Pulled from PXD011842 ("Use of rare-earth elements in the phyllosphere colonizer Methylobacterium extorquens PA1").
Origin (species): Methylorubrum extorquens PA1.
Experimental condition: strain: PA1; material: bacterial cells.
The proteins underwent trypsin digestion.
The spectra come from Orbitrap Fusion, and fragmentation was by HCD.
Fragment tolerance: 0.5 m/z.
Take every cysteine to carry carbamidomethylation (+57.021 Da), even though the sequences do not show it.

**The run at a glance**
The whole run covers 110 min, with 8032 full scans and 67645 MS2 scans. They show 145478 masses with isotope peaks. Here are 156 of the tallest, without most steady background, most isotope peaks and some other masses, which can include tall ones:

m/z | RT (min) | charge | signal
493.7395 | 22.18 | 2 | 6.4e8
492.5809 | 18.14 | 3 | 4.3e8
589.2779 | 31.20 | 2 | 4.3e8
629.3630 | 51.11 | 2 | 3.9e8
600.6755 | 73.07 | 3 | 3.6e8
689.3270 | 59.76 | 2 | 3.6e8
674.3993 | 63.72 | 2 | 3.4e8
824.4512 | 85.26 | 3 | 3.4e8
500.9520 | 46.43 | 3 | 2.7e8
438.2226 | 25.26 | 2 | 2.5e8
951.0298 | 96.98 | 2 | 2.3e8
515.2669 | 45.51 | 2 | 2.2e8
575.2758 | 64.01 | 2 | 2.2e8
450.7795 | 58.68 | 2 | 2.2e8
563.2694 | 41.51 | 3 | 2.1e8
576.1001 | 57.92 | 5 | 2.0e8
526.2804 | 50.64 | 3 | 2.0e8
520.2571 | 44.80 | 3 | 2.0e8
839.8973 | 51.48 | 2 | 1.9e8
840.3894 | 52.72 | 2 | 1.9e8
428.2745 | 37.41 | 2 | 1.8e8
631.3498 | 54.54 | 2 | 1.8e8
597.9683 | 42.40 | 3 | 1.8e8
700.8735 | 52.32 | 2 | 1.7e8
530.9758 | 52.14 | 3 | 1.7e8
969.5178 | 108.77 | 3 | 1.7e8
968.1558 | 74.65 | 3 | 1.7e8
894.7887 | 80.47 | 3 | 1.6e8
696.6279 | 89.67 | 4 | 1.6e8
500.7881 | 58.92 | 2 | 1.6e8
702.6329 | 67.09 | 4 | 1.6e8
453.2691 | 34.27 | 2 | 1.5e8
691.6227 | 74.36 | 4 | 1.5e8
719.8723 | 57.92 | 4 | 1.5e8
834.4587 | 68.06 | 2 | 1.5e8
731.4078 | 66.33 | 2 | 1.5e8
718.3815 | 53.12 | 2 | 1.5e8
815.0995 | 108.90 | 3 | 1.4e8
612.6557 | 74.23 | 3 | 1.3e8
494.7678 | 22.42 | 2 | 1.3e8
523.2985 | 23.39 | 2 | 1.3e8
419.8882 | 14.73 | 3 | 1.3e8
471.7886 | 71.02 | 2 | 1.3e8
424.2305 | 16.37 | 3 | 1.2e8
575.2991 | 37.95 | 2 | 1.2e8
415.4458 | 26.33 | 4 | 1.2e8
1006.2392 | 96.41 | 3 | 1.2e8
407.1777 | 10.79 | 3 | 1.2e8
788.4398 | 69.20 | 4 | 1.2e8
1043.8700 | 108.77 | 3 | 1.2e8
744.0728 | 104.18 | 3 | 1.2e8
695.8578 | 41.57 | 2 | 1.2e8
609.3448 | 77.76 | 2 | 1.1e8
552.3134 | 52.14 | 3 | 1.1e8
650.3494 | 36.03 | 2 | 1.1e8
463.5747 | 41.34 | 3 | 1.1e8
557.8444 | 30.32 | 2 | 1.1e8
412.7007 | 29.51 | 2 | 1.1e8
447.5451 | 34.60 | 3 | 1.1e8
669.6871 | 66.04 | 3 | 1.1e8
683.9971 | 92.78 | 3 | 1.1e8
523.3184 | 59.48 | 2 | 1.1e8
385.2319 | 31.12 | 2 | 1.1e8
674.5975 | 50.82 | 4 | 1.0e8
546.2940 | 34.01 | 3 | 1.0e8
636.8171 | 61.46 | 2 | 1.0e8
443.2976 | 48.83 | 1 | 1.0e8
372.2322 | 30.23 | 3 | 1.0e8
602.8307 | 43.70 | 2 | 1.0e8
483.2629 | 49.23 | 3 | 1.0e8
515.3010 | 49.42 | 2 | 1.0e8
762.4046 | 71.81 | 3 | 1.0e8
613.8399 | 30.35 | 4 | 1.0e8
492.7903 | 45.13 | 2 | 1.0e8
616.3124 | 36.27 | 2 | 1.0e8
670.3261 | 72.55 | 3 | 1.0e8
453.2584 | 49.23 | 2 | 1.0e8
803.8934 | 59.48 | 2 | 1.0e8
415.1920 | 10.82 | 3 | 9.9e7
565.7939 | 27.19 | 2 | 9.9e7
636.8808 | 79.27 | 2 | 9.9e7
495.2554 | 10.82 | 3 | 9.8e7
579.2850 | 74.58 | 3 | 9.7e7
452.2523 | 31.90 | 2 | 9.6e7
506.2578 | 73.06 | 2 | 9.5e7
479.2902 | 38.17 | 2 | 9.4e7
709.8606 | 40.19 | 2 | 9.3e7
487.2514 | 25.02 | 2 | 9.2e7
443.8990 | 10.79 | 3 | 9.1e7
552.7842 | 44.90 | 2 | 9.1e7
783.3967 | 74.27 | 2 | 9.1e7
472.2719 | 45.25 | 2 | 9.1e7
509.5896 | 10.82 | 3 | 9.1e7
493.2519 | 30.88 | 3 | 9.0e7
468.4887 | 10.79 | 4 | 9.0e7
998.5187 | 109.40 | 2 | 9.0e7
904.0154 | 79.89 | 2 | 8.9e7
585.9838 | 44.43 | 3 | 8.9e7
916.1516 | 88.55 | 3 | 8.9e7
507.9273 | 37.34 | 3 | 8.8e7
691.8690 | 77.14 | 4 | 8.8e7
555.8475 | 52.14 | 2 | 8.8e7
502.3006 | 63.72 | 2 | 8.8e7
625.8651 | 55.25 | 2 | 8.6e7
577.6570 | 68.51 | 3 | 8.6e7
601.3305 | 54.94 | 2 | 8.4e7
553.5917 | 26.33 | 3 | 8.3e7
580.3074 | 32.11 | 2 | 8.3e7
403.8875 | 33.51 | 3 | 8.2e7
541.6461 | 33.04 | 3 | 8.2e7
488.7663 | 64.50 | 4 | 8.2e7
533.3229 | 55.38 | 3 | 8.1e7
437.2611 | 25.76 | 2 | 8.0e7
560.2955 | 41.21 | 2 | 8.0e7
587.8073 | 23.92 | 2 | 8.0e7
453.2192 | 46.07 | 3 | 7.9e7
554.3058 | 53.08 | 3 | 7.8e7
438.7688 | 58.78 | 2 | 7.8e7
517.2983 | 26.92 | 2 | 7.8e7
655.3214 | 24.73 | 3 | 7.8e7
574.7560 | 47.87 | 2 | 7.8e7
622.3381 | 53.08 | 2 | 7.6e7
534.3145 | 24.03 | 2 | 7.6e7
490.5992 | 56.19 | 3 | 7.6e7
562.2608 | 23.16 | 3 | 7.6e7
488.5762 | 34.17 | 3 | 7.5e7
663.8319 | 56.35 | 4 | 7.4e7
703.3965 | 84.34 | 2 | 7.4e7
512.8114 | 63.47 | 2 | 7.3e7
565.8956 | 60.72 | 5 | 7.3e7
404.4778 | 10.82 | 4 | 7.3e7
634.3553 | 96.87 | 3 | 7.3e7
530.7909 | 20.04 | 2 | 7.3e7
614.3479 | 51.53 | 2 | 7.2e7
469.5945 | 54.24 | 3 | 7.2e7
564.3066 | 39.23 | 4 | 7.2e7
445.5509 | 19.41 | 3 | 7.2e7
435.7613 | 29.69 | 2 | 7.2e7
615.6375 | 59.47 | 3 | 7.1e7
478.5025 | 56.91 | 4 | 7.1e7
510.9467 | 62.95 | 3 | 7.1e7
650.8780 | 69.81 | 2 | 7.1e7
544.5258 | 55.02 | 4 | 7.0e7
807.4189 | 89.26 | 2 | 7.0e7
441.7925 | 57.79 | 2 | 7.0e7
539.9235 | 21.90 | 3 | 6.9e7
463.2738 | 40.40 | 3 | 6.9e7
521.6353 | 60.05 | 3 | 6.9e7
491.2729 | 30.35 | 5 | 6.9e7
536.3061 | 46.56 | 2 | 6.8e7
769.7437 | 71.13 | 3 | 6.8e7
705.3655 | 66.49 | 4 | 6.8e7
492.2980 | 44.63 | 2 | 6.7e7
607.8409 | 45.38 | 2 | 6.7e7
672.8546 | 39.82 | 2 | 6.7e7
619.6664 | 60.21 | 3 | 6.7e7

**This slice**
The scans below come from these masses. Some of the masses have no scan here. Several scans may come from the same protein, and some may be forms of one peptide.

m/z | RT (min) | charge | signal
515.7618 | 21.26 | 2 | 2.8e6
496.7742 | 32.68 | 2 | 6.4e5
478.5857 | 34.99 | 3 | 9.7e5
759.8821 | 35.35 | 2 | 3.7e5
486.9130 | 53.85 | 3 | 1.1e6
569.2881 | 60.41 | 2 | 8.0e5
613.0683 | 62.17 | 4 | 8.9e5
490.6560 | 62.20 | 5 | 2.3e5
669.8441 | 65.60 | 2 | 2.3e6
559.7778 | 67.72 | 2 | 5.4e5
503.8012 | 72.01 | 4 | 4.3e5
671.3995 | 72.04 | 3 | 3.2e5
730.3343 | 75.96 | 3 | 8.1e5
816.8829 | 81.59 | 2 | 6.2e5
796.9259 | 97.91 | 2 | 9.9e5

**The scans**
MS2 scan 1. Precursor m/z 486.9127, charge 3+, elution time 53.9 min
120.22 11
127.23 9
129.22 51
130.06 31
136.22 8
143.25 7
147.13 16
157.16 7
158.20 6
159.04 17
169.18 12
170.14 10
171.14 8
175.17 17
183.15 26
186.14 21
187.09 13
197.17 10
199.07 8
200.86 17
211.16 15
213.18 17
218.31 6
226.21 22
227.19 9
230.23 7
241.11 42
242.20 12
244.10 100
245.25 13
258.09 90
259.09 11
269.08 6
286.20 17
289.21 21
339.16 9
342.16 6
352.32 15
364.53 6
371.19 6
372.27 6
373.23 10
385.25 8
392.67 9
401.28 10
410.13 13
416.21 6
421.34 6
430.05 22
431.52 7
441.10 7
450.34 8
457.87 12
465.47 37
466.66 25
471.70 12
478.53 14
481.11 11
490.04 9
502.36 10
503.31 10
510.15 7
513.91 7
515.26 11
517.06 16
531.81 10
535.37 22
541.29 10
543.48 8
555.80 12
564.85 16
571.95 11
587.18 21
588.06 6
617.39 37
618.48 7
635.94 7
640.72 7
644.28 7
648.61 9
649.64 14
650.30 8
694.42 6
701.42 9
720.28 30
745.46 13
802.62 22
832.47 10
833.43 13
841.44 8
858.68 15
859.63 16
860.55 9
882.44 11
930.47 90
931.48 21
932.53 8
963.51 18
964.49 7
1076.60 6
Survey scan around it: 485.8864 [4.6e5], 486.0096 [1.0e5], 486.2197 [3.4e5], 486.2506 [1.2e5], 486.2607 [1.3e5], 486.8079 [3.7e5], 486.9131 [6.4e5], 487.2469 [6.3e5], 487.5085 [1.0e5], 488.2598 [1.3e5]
Peak labels: 147.13: y(1), 244.10: y(2), 515.26: y(4), 701.42: y(6), 832.47: y(7), 963.51: y(8), 1076.60: y(9), 286.20: b(2), 129.22: y(1)-H2O, 226.21: y(2)-H2O, 258.09: a(2) or y(4)++, 481.11: precursor-H2O+++, 159.04: immonium W, 964.49: y(8) 13C
Rank 1: WVPLMMEGRDPK, firm, 99%
Protein: Probable malate:quinone oxidoreductase (mqo, A0A2N9AV24, Methylorubrum extorquens)

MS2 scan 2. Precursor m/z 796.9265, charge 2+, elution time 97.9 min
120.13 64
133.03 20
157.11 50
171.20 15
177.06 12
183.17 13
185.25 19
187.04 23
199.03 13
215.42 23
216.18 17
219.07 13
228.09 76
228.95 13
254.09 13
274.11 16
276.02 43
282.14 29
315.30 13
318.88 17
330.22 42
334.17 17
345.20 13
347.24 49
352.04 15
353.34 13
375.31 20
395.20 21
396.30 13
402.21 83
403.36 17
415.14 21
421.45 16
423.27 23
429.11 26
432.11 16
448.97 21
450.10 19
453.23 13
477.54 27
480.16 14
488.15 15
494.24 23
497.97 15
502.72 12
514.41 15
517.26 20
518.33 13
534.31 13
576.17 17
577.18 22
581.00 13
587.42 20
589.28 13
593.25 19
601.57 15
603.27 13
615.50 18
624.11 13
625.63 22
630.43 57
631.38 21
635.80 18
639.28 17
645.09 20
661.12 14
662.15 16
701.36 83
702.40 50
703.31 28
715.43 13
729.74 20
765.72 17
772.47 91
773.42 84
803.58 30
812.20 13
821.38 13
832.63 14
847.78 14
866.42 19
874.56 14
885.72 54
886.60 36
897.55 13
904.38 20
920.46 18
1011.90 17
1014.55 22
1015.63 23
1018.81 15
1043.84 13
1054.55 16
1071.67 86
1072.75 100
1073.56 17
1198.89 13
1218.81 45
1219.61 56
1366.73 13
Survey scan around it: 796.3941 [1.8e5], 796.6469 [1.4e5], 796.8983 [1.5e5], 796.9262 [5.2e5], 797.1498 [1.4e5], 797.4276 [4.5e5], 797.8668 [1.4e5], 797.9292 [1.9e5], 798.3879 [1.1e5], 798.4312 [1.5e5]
Peak labels: 345.20: y(3), 402.21: y(4), 517.26: y(5), 630.43: y(6), 701.36: y(7), 772.47: y(8), 885.72: y(9), 1014.55: y(10), 1071.67: y(11), 1218.81: y(12), 157.11: b(2), 228.09: b(3), 375.31: b(4), 821.38: b(8), 1054.55: y(11)-NH3, 874.56: b(9)-H2O, 347.24: a(4), 494.24: a(5), 120.13: immonium F, 403.36: y(4) 13C, 631.38: y(6) 13C, 886.60: y(9) 13C
Rank 1: VGAFFGELAALDGIGR, firm, 99%
Protein: Crp/Fnr family transcriptional regulator (BK022_19890, A0A1S1P0Y5, Methylorubrum extorquens)

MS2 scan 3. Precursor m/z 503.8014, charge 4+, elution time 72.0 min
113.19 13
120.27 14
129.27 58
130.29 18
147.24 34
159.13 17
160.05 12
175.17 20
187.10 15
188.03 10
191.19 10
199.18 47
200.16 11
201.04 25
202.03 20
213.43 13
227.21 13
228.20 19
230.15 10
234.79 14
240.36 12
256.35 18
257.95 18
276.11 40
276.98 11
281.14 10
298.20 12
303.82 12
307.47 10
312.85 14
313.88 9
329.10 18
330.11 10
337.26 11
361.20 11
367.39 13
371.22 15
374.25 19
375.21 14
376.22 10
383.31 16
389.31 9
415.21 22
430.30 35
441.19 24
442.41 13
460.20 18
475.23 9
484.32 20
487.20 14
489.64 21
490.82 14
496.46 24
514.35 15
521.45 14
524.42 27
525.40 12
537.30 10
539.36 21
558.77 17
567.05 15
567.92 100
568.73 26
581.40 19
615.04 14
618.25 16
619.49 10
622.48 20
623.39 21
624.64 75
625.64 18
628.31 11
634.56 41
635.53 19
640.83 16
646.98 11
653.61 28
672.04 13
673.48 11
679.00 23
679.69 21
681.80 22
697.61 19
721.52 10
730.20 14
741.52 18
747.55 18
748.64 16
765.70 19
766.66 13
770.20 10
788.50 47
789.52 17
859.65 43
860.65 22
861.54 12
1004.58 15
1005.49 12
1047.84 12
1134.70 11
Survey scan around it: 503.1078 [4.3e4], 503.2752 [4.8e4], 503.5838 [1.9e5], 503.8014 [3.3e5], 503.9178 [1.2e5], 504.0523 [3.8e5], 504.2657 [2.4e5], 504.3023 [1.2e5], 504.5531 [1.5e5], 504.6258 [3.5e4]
Peak labels: 147.24: y(1), 374.25: y(3), 788.50: y(7), 859.65: y(8), 430.30: y(8)++, 524.42: y(10)++, 1134.70: y(11), 567.92: y(11)++, 624.64: y(12)++, 539.36: b(5), 765.70: b(7), 129.27: y(1)-H2O, 521.45: b(5)-H2O, 634.56: b(6)-H2O, 228.20: b(2) or y(2)-H2O, 635.53: b(6)-H2O 13C, 789.52: y(7) 13C, 860.65: y(8) 13C
Rank 1: VKTPILILSGMAGIEDKVK, firm, 99%
Protein: Cell cycle response regulator CtrA (ctrA, A0A2N9AXC6, Methylorubrum extorquens)

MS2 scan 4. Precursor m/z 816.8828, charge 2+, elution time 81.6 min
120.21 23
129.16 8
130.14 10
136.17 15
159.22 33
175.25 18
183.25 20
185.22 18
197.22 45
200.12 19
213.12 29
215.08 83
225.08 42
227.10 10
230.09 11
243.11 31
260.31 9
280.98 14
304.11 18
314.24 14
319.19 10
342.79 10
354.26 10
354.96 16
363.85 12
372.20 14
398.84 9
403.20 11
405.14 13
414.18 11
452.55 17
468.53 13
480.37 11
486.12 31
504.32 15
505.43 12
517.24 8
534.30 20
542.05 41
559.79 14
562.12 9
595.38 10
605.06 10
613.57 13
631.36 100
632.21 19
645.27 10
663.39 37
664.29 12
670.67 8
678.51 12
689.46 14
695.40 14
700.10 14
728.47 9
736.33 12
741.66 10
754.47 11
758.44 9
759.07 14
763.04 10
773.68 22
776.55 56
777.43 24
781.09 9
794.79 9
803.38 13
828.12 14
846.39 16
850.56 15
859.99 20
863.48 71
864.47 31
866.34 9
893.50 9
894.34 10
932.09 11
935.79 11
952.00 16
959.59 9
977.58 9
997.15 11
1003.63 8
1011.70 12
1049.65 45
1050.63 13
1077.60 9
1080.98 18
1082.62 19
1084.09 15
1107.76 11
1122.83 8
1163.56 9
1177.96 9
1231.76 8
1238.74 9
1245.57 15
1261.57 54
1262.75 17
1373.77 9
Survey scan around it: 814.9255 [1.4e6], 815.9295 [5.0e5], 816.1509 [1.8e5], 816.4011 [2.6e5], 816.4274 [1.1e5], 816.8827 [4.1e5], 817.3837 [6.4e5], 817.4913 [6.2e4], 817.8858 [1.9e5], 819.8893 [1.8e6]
Peak labels: 175.25: y(1), 304.11: y(2), 403.20: y(3), 534.30: y(4), 663.39: y(5), 776.55: y(6), 863.48: y(7), 1049.65: y(8), 1261.57: y(10), 631.36: y(10)++, 243.11: b(2), 372.20: b(3), 517.24: y(4)-NH3, 758.44: y(6)-H2O, 225.08: b(2)-H2O, 354.26: b(3)-H2O, 215.08: a(2), 159.22: immonium W, 664.29: y(5) 13C, 777.43: y(6) 13C, 864.47: y(7) 13C, 1050.63: y(8) 13C, 1262.75: y(10) 13C
Rank 1: ELEPDWSLEMVER, firm, 99%
Protein: Probable malate:quinone oxidoreductase (mqo, A0A2N9AV24, Methylorubrum extorquens)

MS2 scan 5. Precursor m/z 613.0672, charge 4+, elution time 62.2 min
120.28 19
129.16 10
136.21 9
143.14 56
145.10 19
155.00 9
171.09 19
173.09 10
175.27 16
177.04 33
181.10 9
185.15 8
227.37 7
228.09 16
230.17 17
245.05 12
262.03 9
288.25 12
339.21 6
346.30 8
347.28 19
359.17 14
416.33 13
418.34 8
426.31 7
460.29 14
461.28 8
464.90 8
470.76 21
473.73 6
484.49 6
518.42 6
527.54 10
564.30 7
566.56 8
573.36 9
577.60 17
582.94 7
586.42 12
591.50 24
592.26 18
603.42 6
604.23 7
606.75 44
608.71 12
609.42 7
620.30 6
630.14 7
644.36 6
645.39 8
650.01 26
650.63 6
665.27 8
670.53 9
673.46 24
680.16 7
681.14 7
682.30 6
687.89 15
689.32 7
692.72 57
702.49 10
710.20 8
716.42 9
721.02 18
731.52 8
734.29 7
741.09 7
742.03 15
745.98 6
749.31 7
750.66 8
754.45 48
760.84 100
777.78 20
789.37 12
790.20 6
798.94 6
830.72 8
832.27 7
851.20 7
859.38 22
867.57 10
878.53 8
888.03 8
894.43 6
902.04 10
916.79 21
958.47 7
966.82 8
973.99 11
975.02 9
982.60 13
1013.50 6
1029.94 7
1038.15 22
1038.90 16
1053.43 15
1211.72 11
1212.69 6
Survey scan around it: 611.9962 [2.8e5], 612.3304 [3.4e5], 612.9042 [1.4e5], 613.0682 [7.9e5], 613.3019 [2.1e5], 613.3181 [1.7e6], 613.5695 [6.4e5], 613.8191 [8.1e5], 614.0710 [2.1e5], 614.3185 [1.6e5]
Peak labels: 175.27: y(1), 173.09: y(3)++, 1211.72: y(10), 606.75: y(10)++, 670.53: y(11)++, 721.02: y(12)++, 777.78: y(13)++, 859.38: y(14)++, 916.79: y(15)++, 973.99: y(16)++, 673.46: y(17)+++, 1038.15: y(18)++, 692.72: y(18)+++, 760.84: y(20)+++, 171.09: b(2), 228.09: b(3), 742.03: b(14)++, 1053.43: b(19)++, 143.14: a(2), 702.49: y(6) or b(19)+++, 608.71: precursor-H2O++++, 136.21: immonium Y, 1212.69: y(10) 13C
Rank 1: GLGFGADDYLTKPFHKDELVAR, firm, 99%
Protein: Cell cycle response regulator CtrA (ctrA, A0A2N9AXC6, Methylorubrum extorquens)

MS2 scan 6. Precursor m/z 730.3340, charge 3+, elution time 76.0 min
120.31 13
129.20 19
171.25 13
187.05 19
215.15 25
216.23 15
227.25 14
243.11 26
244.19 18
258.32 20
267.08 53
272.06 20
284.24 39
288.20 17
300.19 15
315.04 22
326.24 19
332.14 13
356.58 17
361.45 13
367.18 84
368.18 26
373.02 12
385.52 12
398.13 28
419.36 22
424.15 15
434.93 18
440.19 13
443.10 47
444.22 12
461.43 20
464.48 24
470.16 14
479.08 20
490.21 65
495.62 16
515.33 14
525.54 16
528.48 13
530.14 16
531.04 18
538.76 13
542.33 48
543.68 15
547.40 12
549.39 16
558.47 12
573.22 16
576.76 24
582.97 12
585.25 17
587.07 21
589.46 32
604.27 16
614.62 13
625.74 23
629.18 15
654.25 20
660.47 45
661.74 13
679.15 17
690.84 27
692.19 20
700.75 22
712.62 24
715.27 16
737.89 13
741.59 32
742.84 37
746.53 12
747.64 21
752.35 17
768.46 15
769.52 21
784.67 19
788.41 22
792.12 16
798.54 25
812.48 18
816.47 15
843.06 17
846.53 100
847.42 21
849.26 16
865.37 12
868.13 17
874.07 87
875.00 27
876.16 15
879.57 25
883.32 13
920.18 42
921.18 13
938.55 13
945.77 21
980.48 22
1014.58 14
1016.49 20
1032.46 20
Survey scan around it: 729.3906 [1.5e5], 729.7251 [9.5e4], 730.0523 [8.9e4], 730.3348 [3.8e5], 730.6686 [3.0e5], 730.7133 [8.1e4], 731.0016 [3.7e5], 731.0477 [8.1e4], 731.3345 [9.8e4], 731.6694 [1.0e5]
Peak labels: 846.53: y(8), 1016.49: y(10), 879.57: b(16)++, 847.42: y(8) 13C
Rank 1: SENFNTYTTDLGEEGVDLGK, tentative, 60% / other, tentative, 40%
Protein: Cell cycle response regulator CtrA (ctrA, A0A2N9AXC6, Methylorubrum extorquens), if the peptide is right

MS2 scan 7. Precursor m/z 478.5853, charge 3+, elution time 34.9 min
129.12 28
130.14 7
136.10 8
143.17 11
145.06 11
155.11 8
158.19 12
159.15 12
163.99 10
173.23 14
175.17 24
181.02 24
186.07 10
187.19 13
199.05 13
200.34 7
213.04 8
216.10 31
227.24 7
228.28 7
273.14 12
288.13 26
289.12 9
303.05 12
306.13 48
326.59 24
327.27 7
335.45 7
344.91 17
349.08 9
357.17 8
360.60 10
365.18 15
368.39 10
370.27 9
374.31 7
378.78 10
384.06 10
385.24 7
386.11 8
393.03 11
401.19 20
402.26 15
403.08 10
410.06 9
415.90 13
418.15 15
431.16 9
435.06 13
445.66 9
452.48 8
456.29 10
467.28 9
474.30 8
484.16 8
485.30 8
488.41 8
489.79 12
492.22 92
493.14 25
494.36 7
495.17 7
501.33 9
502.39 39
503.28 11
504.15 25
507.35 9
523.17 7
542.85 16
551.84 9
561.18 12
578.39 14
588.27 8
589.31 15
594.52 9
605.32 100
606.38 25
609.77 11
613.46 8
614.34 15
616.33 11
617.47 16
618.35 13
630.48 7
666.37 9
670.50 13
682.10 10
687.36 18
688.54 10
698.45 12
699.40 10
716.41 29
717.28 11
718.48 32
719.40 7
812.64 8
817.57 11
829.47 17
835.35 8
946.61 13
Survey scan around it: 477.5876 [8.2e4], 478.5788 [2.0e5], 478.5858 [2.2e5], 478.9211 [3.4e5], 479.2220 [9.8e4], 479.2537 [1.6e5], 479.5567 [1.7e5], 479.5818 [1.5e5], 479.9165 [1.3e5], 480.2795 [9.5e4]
Peak labels: 175.17: y(1), 306.13: y(2), 492.22: y(4), 605.32: y(5), 718.48: y(6), 817.57: y(7), 946.61: y(8), 609.77: y(11)++, 216.10: b(2), 488.41: b(5), 716.41: b(7), 829.47: b(8), 630.48: b(12)++, 288.13: y(2)-H2O, 588.27: y(5)-NH3, 493.14: y(4) 13C, 606.38: y(5) 13C, 717.28: b(7) 13C, 719.40: y(6) 13C
Rank 1: SQSGKEVILGEMR, firm, 99%
Protein: Crp/Fnr family transcriptional regulator (BK022_19890, A0A1S1P0Y5, Methylorubrum extorquens)

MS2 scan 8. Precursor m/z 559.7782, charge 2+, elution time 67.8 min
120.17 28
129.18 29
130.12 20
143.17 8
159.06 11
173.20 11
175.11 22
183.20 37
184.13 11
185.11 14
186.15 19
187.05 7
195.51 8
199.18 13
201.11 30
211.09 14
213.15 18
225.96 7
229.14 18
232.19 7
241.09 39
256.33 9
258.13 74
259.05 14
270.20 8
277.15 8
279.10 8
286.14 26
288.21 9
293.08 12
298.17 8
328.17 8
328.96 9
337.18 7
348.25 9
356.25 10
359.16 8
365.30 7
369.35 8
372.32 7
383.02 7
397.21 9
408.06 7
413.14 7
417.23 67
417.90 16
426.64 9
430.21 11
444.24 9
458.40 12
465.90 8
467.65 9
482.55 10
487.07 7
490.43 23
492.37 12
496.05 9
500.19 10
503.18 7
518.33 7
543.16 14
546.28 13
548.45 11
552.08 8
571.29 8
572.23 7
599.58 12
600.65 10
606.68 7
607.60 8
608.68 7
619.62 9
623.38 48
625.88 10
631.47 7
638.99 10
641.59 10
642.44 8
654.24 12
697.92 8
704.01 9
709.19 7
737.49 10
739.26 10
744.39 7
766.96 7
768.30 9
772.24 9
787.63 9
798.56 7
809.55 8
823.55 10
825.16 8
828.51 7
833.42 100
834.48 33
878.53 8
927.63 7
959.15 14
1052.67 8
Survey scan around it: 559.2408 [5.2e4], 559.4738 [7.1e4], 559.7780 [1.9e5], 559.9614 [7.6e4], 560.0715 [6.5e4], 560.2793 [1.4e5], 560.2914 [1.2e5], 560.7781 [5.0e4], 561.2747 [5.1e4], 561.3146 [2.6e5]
Relative to scan 1, the neutral mass is about 340.17 Da lighter. The peaks in common include that scan's b(2). Moved by the same mass: scan 1's y(4) to 175.11 (y(1) here), y(7) to 492.37 (y(4) here), y(8) to 623.38 (y(5) here).
Peak labels: 175.11: y(1), 232.19: y(2), 492.37: y(4), 623.38: y(5), 833.42: y(7), 417.23: y(7)++, 286.14: b(2), 383.02: b(3), 365.30: b(3)-H2O, 258.13: a(2), 834.48: y(7) 13C
Rank 1: WVPLMMEGR, good, 95%
Protein: Probable malate:quinone oxidoreductase (mqo, A0A2N9AV24, Methylorubrum extorquens)

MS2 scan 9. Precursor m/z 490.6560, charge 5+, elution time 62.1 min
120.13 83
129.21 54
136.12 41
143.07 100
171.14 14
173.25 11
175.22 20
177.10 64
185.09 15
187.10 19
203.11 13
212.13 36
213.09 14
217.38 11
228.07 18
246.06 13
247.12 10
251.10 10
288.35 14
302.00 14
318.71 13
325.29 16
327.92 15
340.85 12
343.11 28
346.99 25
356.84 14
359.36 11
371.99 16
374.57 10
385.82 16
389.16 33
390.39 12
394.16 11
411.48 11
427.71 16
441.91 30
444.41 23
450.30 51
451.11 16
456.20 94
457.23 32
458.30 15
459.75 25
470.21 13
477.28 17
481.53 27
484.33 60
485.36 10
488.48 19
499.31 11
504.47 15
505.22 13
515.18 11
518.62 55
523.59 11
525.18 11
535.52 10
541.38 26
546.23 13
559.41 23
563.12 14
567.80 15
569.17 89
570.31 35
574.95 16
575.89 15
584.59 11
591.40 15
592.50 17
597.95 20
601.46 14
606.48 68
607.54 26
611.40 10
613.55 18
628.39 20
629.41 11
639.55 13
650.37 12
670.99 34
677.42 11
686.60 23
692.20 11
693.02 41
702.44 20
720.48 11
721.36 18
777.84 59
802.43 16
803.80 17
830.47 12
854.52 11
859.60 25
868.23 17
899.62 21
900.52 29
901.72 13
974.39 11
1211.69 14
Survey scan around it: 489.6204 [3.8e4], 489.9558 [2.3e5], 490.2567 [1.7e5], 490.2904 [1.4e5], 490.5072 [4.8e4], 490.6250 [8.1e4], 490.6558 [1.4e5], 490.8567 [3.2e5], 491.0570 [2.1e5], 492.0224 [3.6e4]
The same neutral mass as scan 5, at another charge and at about the same time. Recurring here: that scan's b(2), y(1), y(10), y(10)++ and y(13)++.
Peak labels: 175.22: y(1), 246.06: y(2), 702.44: y(6), 830.47: y(7), 484.33: y(8)++, 1211.69: y(10), 606.48: y(10)++, 777.84: y(13)++, 518.62: y(13)+++, 171.14: b(2), 143.07: a(2), 228.07: b(3) or y(2)-H2O, 120.13: immonium F, 136.12: immonium Y
Rank 1: GLGFGADDYLTKPFHKDELVAR, firm, 99%
Protein: Cell cycle response regulator CtrA (ctrA, A0A2N9AXC6, Methylorubrum extorquens)

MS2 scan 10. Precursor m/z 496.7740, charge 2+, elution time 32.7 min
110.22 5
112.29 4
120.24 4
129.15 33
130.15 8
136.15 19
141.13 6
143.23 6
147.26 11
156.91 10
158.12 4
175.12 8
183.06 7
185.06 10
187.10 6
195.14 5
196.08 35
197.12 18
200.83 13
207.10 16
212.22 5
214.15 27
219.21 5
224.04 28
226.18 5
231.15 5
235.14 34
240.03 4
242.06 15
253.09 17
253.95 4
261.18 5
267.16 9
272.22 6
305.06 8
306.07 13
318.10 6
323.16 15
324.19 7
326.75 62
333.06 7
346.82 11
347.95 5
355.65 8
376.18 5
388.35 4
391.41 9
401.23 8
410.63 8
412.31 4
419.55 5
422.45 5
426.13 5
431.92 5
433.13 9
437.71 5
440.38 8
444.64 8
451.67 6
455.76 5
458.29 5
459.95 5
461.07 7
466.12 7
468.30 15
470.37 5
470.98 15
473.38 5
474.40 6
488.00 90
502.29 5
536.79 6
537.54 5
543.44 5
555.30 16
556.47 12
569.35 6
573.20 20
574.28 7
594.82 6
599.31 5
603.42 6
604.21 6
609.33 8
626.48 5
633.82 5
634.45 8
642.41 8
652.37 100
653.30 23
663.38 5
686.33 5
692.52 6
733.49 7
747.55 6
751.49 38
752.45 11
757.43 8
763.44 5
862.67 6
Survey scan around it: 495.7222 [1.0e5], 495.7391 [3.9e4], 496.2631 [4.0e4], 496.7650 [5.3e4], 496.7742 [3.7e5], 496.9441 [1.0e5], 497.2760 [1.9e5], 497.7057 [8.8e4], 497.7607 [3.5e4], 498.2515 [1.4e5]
Peak labels: 147.26: y(1), 468.30: y(4), 555.30: y(5), 652.37: y(6), 326.75: y(6)++, 751.49: y(7), 242.06: b(2), 129.15: y(1)-H2O, 231.15: y(2)-NH3, 634.45: y(6)-H2O, 733.49: y(7)-H2O, 323.16: b(3)-H2O, 214.15: a(2), 488.00: precursor-H2O++, 136.15: immonium Y, 653.30: y(6) 13C, 752.45: y(7) 13C
Rank 1: QIVPSYGTK, firm, 99%
Protein: Probable malate:quinone oxidoreductase (mqo, A0A2N9AV24, Methylorubrum extorquens)

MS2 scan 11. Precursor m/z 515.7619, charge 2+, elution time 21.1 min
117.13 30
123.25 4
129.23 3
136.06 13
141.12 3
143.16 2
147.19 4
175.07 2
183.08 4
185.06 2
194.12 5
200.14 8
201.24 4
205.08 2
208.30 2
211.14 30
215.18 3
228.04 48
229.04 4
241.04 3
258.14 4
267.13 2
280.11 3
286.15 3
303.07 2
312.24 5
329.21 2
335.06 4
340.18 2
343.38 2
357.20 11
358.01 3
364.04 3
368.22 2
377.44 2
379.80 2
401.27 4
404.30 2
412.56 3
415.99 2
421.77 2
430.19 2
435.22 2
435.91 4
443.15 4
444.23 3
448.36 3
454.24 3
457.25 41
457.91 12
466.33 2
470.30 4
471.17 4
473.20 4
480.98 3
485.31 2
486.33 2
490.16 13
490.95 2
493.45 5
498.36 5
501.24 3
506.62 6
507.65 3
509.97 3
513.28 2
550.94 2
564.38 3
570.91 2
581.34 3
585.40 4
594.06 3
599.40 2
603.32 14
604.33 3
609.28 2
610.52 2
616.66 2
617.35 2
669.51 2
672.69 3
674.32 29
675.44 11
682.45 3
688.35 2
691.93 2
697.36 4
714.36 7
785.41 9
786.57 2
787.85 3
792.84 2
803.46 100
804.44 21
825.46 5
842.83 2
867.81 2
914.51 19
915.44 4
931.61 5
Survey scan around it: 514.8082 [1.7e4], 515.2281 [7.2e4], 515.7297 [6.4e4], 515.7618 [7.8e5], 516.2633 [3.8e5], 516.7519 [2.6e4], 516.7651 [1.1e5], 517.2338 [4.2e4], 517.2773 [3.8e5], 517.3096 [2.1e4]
Peak labels: 205.08: y(2), 490.16: y(4), 603.32: y(5), 674.32: y(6), 803.46: y(7), 228.04: b(2), 357.20: b(3), 697.36: b(6), 585.40: y(5)-H2O, 785.41: y(7)-H2O, 914.51: y(8)-NH3, 457.25: y(8)-H2O++, 211.14: b(2)-NH3, 340.18: b(3)-NH3, 200.14: a(2), 329.21: a(3), 358.01: b(3) 13C, 604.33: y(5) 13C, 675.44: y(6) 13C, 786.57: y(7)-H2O 13C, 804.44: y(7) 13C, 915.44: y(8)-NH3 13C
Rank 1: VQEALREDA, firm, 99%
Protein: Crp/Fnr family transcriptional regulator (BK022_19890, A0A1S1P0Y5, Methylorubrum extorquens)

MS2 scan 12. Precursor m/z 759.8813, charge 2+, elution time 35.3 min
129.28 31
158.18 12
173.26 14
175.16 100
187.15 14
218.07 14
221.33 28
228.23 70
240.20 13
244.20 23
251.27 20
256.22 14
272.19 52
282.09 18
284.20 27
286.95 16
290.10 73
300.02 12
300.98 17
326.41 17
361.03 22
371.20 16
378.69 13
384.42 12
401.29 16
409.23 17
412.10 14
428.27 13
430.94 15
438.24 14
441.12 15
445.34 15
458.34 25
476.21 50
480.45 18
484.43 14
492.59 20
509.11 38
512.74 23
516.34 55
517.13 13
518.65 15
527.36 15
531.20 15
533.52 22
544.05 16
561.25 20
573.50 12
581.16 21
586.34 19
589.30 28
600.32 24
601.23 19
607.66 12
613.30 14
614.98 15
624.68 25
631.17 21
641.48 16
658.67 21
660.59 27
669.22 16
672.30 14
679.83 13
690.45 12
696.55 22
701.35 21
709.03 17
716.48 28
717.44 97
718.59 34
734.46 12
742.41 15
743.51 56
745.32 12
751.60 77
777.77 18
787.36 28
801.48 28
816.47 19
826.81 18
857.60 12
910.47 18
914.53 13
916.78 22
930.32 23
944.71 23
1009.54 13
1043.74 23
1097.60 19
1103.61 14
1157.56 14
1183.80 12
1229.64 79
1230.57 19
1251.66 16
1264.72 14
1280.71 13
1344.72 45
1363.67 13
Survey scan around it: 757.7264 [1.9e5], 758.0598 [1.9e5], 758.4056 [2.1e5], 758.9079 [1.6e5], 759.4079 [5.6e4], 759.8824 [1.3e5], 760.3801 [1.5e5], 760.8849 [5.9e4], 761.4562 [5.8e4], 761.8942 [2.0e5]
Peak labels: 175.16: y(1), 290.10: y(2), 476.21: y(4), 801.48: y(7), 930.32: y(8), 544.05: y(9)++, 589.30: b(5), 914.53: b(8), 1043.74: b(9), 1229.64: b(11), 1344.72: b(12), 272.19: y(2)-H2O, 1280.71: y(11)-H2O, 701.35: b(6)-NH3, 401.29: y(7)++ or y(3)-H2O, 1230.57: b(11) 13C
Rank 1: GYVLREPVEGEDR, firm, 99%
Protein: Cell cycle response regulator CtrA (ctrA, A0A2N9AXC6, Methylorubrum extorquens)

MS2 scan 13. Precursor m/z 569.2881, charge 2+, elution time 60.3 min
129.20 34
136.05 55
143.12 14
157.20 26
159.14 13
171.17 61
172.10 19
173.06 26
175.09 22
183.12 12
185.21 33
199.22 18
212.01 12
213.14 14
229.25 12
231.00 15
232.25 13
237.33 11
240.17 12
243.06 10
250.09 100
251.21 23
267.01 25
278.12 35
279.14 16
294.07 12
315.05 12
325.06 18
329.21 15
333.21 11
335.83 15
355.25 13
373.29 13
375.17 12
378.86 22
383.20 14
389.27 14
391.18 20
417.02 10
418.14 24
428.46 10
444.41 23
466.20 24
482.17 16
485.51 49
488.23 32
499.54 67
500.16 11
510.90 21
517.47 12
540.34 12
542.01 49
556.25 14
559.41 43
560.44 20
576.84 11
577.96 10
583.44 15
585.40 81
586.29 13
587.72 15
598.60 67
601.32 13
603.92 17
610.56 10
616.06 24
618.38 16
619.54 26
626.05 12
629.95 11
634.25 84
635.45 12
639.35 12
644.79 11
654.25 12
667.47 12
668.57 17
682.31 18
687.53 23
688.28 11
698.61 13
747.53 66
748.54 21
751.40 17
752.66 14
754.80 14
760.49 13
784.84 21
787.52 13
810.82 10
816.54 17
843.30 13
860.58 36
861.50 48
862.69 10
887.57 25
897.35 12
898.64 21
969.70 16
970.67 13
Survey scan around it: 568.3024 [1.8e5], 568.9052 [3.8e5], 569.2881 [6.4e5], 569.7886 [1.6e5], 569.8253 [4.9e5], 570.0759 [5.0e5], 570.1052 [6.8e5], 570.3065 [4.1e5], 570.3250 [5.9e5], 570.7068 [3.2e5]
Peak labels: 175.09: y(1), 232.25: y(2), 418.14: y(3), 517.47: y(4), 618.38: y(5), 747.53: y(6), 860.58: y(7), 278.12: b(2), 391.18: b(3), 157.20: y(1)-H2O, 373.29: b(3)-H2O, 250.09: a(2), 136.05: immonium Y, 159.14: immonium W, 748.54: y(6) 13C
Rank 1: NYIETVWGR, firm, 99%
Protein: Cell cycle response regulator CtrA (ctrA, A0A2N9AXC6, Methylorubrum extorquens)

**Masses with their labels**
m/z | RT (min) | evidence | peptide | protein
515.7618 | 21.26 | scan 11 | VQEALREDA | Crp/Fnr family transcriptional regulator (A0A1S1P0Y5)
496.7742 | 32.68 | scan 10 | QIVPSYGTK | mqo
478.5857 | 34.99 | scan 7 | SQSGKEVILGEMR | Crp/Fnr family transcriptional regulator (A0A1S1P0Y5)
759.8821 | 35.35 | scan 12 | GYVLREPVEGEDR | ctrA
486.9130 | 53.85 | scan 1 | WVPLMMEGRDPK | mqo
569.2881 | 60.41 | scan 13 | NYIETVWGR | ctrA
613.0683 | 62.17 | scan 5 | GLGFGADDYLTKPFHKDELVAR | ctrA
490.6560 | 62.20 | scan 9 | GLGFGADDYLTKPFHKDELVAR | ctrA
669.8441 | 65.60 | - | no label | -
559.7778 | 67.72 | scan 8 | WVPLMMEGR | mqo
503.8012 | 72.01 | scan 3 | VKTPILILSGMAGIEDKVK | ctrA
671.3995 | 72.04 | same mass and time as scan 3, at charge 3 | VKTPILILSGMAGIEDKVK | ctrA
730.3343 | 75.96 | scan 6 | SENFNTYTTDLGEEGVDLGK (uncertain) | ctrA, if the peptide is right
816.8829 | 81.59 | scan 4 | ELEPDWSLEMVER | mqo
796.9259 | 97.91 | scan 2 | VGAFFGELAALDGIGR | Crp/Fnr family transcriptional regulator (A0A1S1P0Y5)

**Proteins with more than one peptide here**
- Scans 1, 4, 8 and 10: 4 peptides of Probable malate:quinone oxidoreductase (mqo, A0A2N9AV24, Methylorubrum extorquens). These scans cover residues 73-85, 202-213 and 510-518 of its 568 residues.
- Scans 2, 7 and 11: 3 peptides of Crp/Fnr family transcriptional regulator (BK022_19890, A0A1S1P0Y5, Methylorubrum extorquens). These scans cover residues 61-89 and 226-234 of its 234 residues.
- Scans 3, 5, 9, 12 and 13: 4 peptides of Cell cycle response regulator CtrA (ctrA, A0A2N9AXC6, Methylorubrum extorquens). These scans cover residues 75-115 and 213-234 of its 237 residues. Scan 6 may belong here too.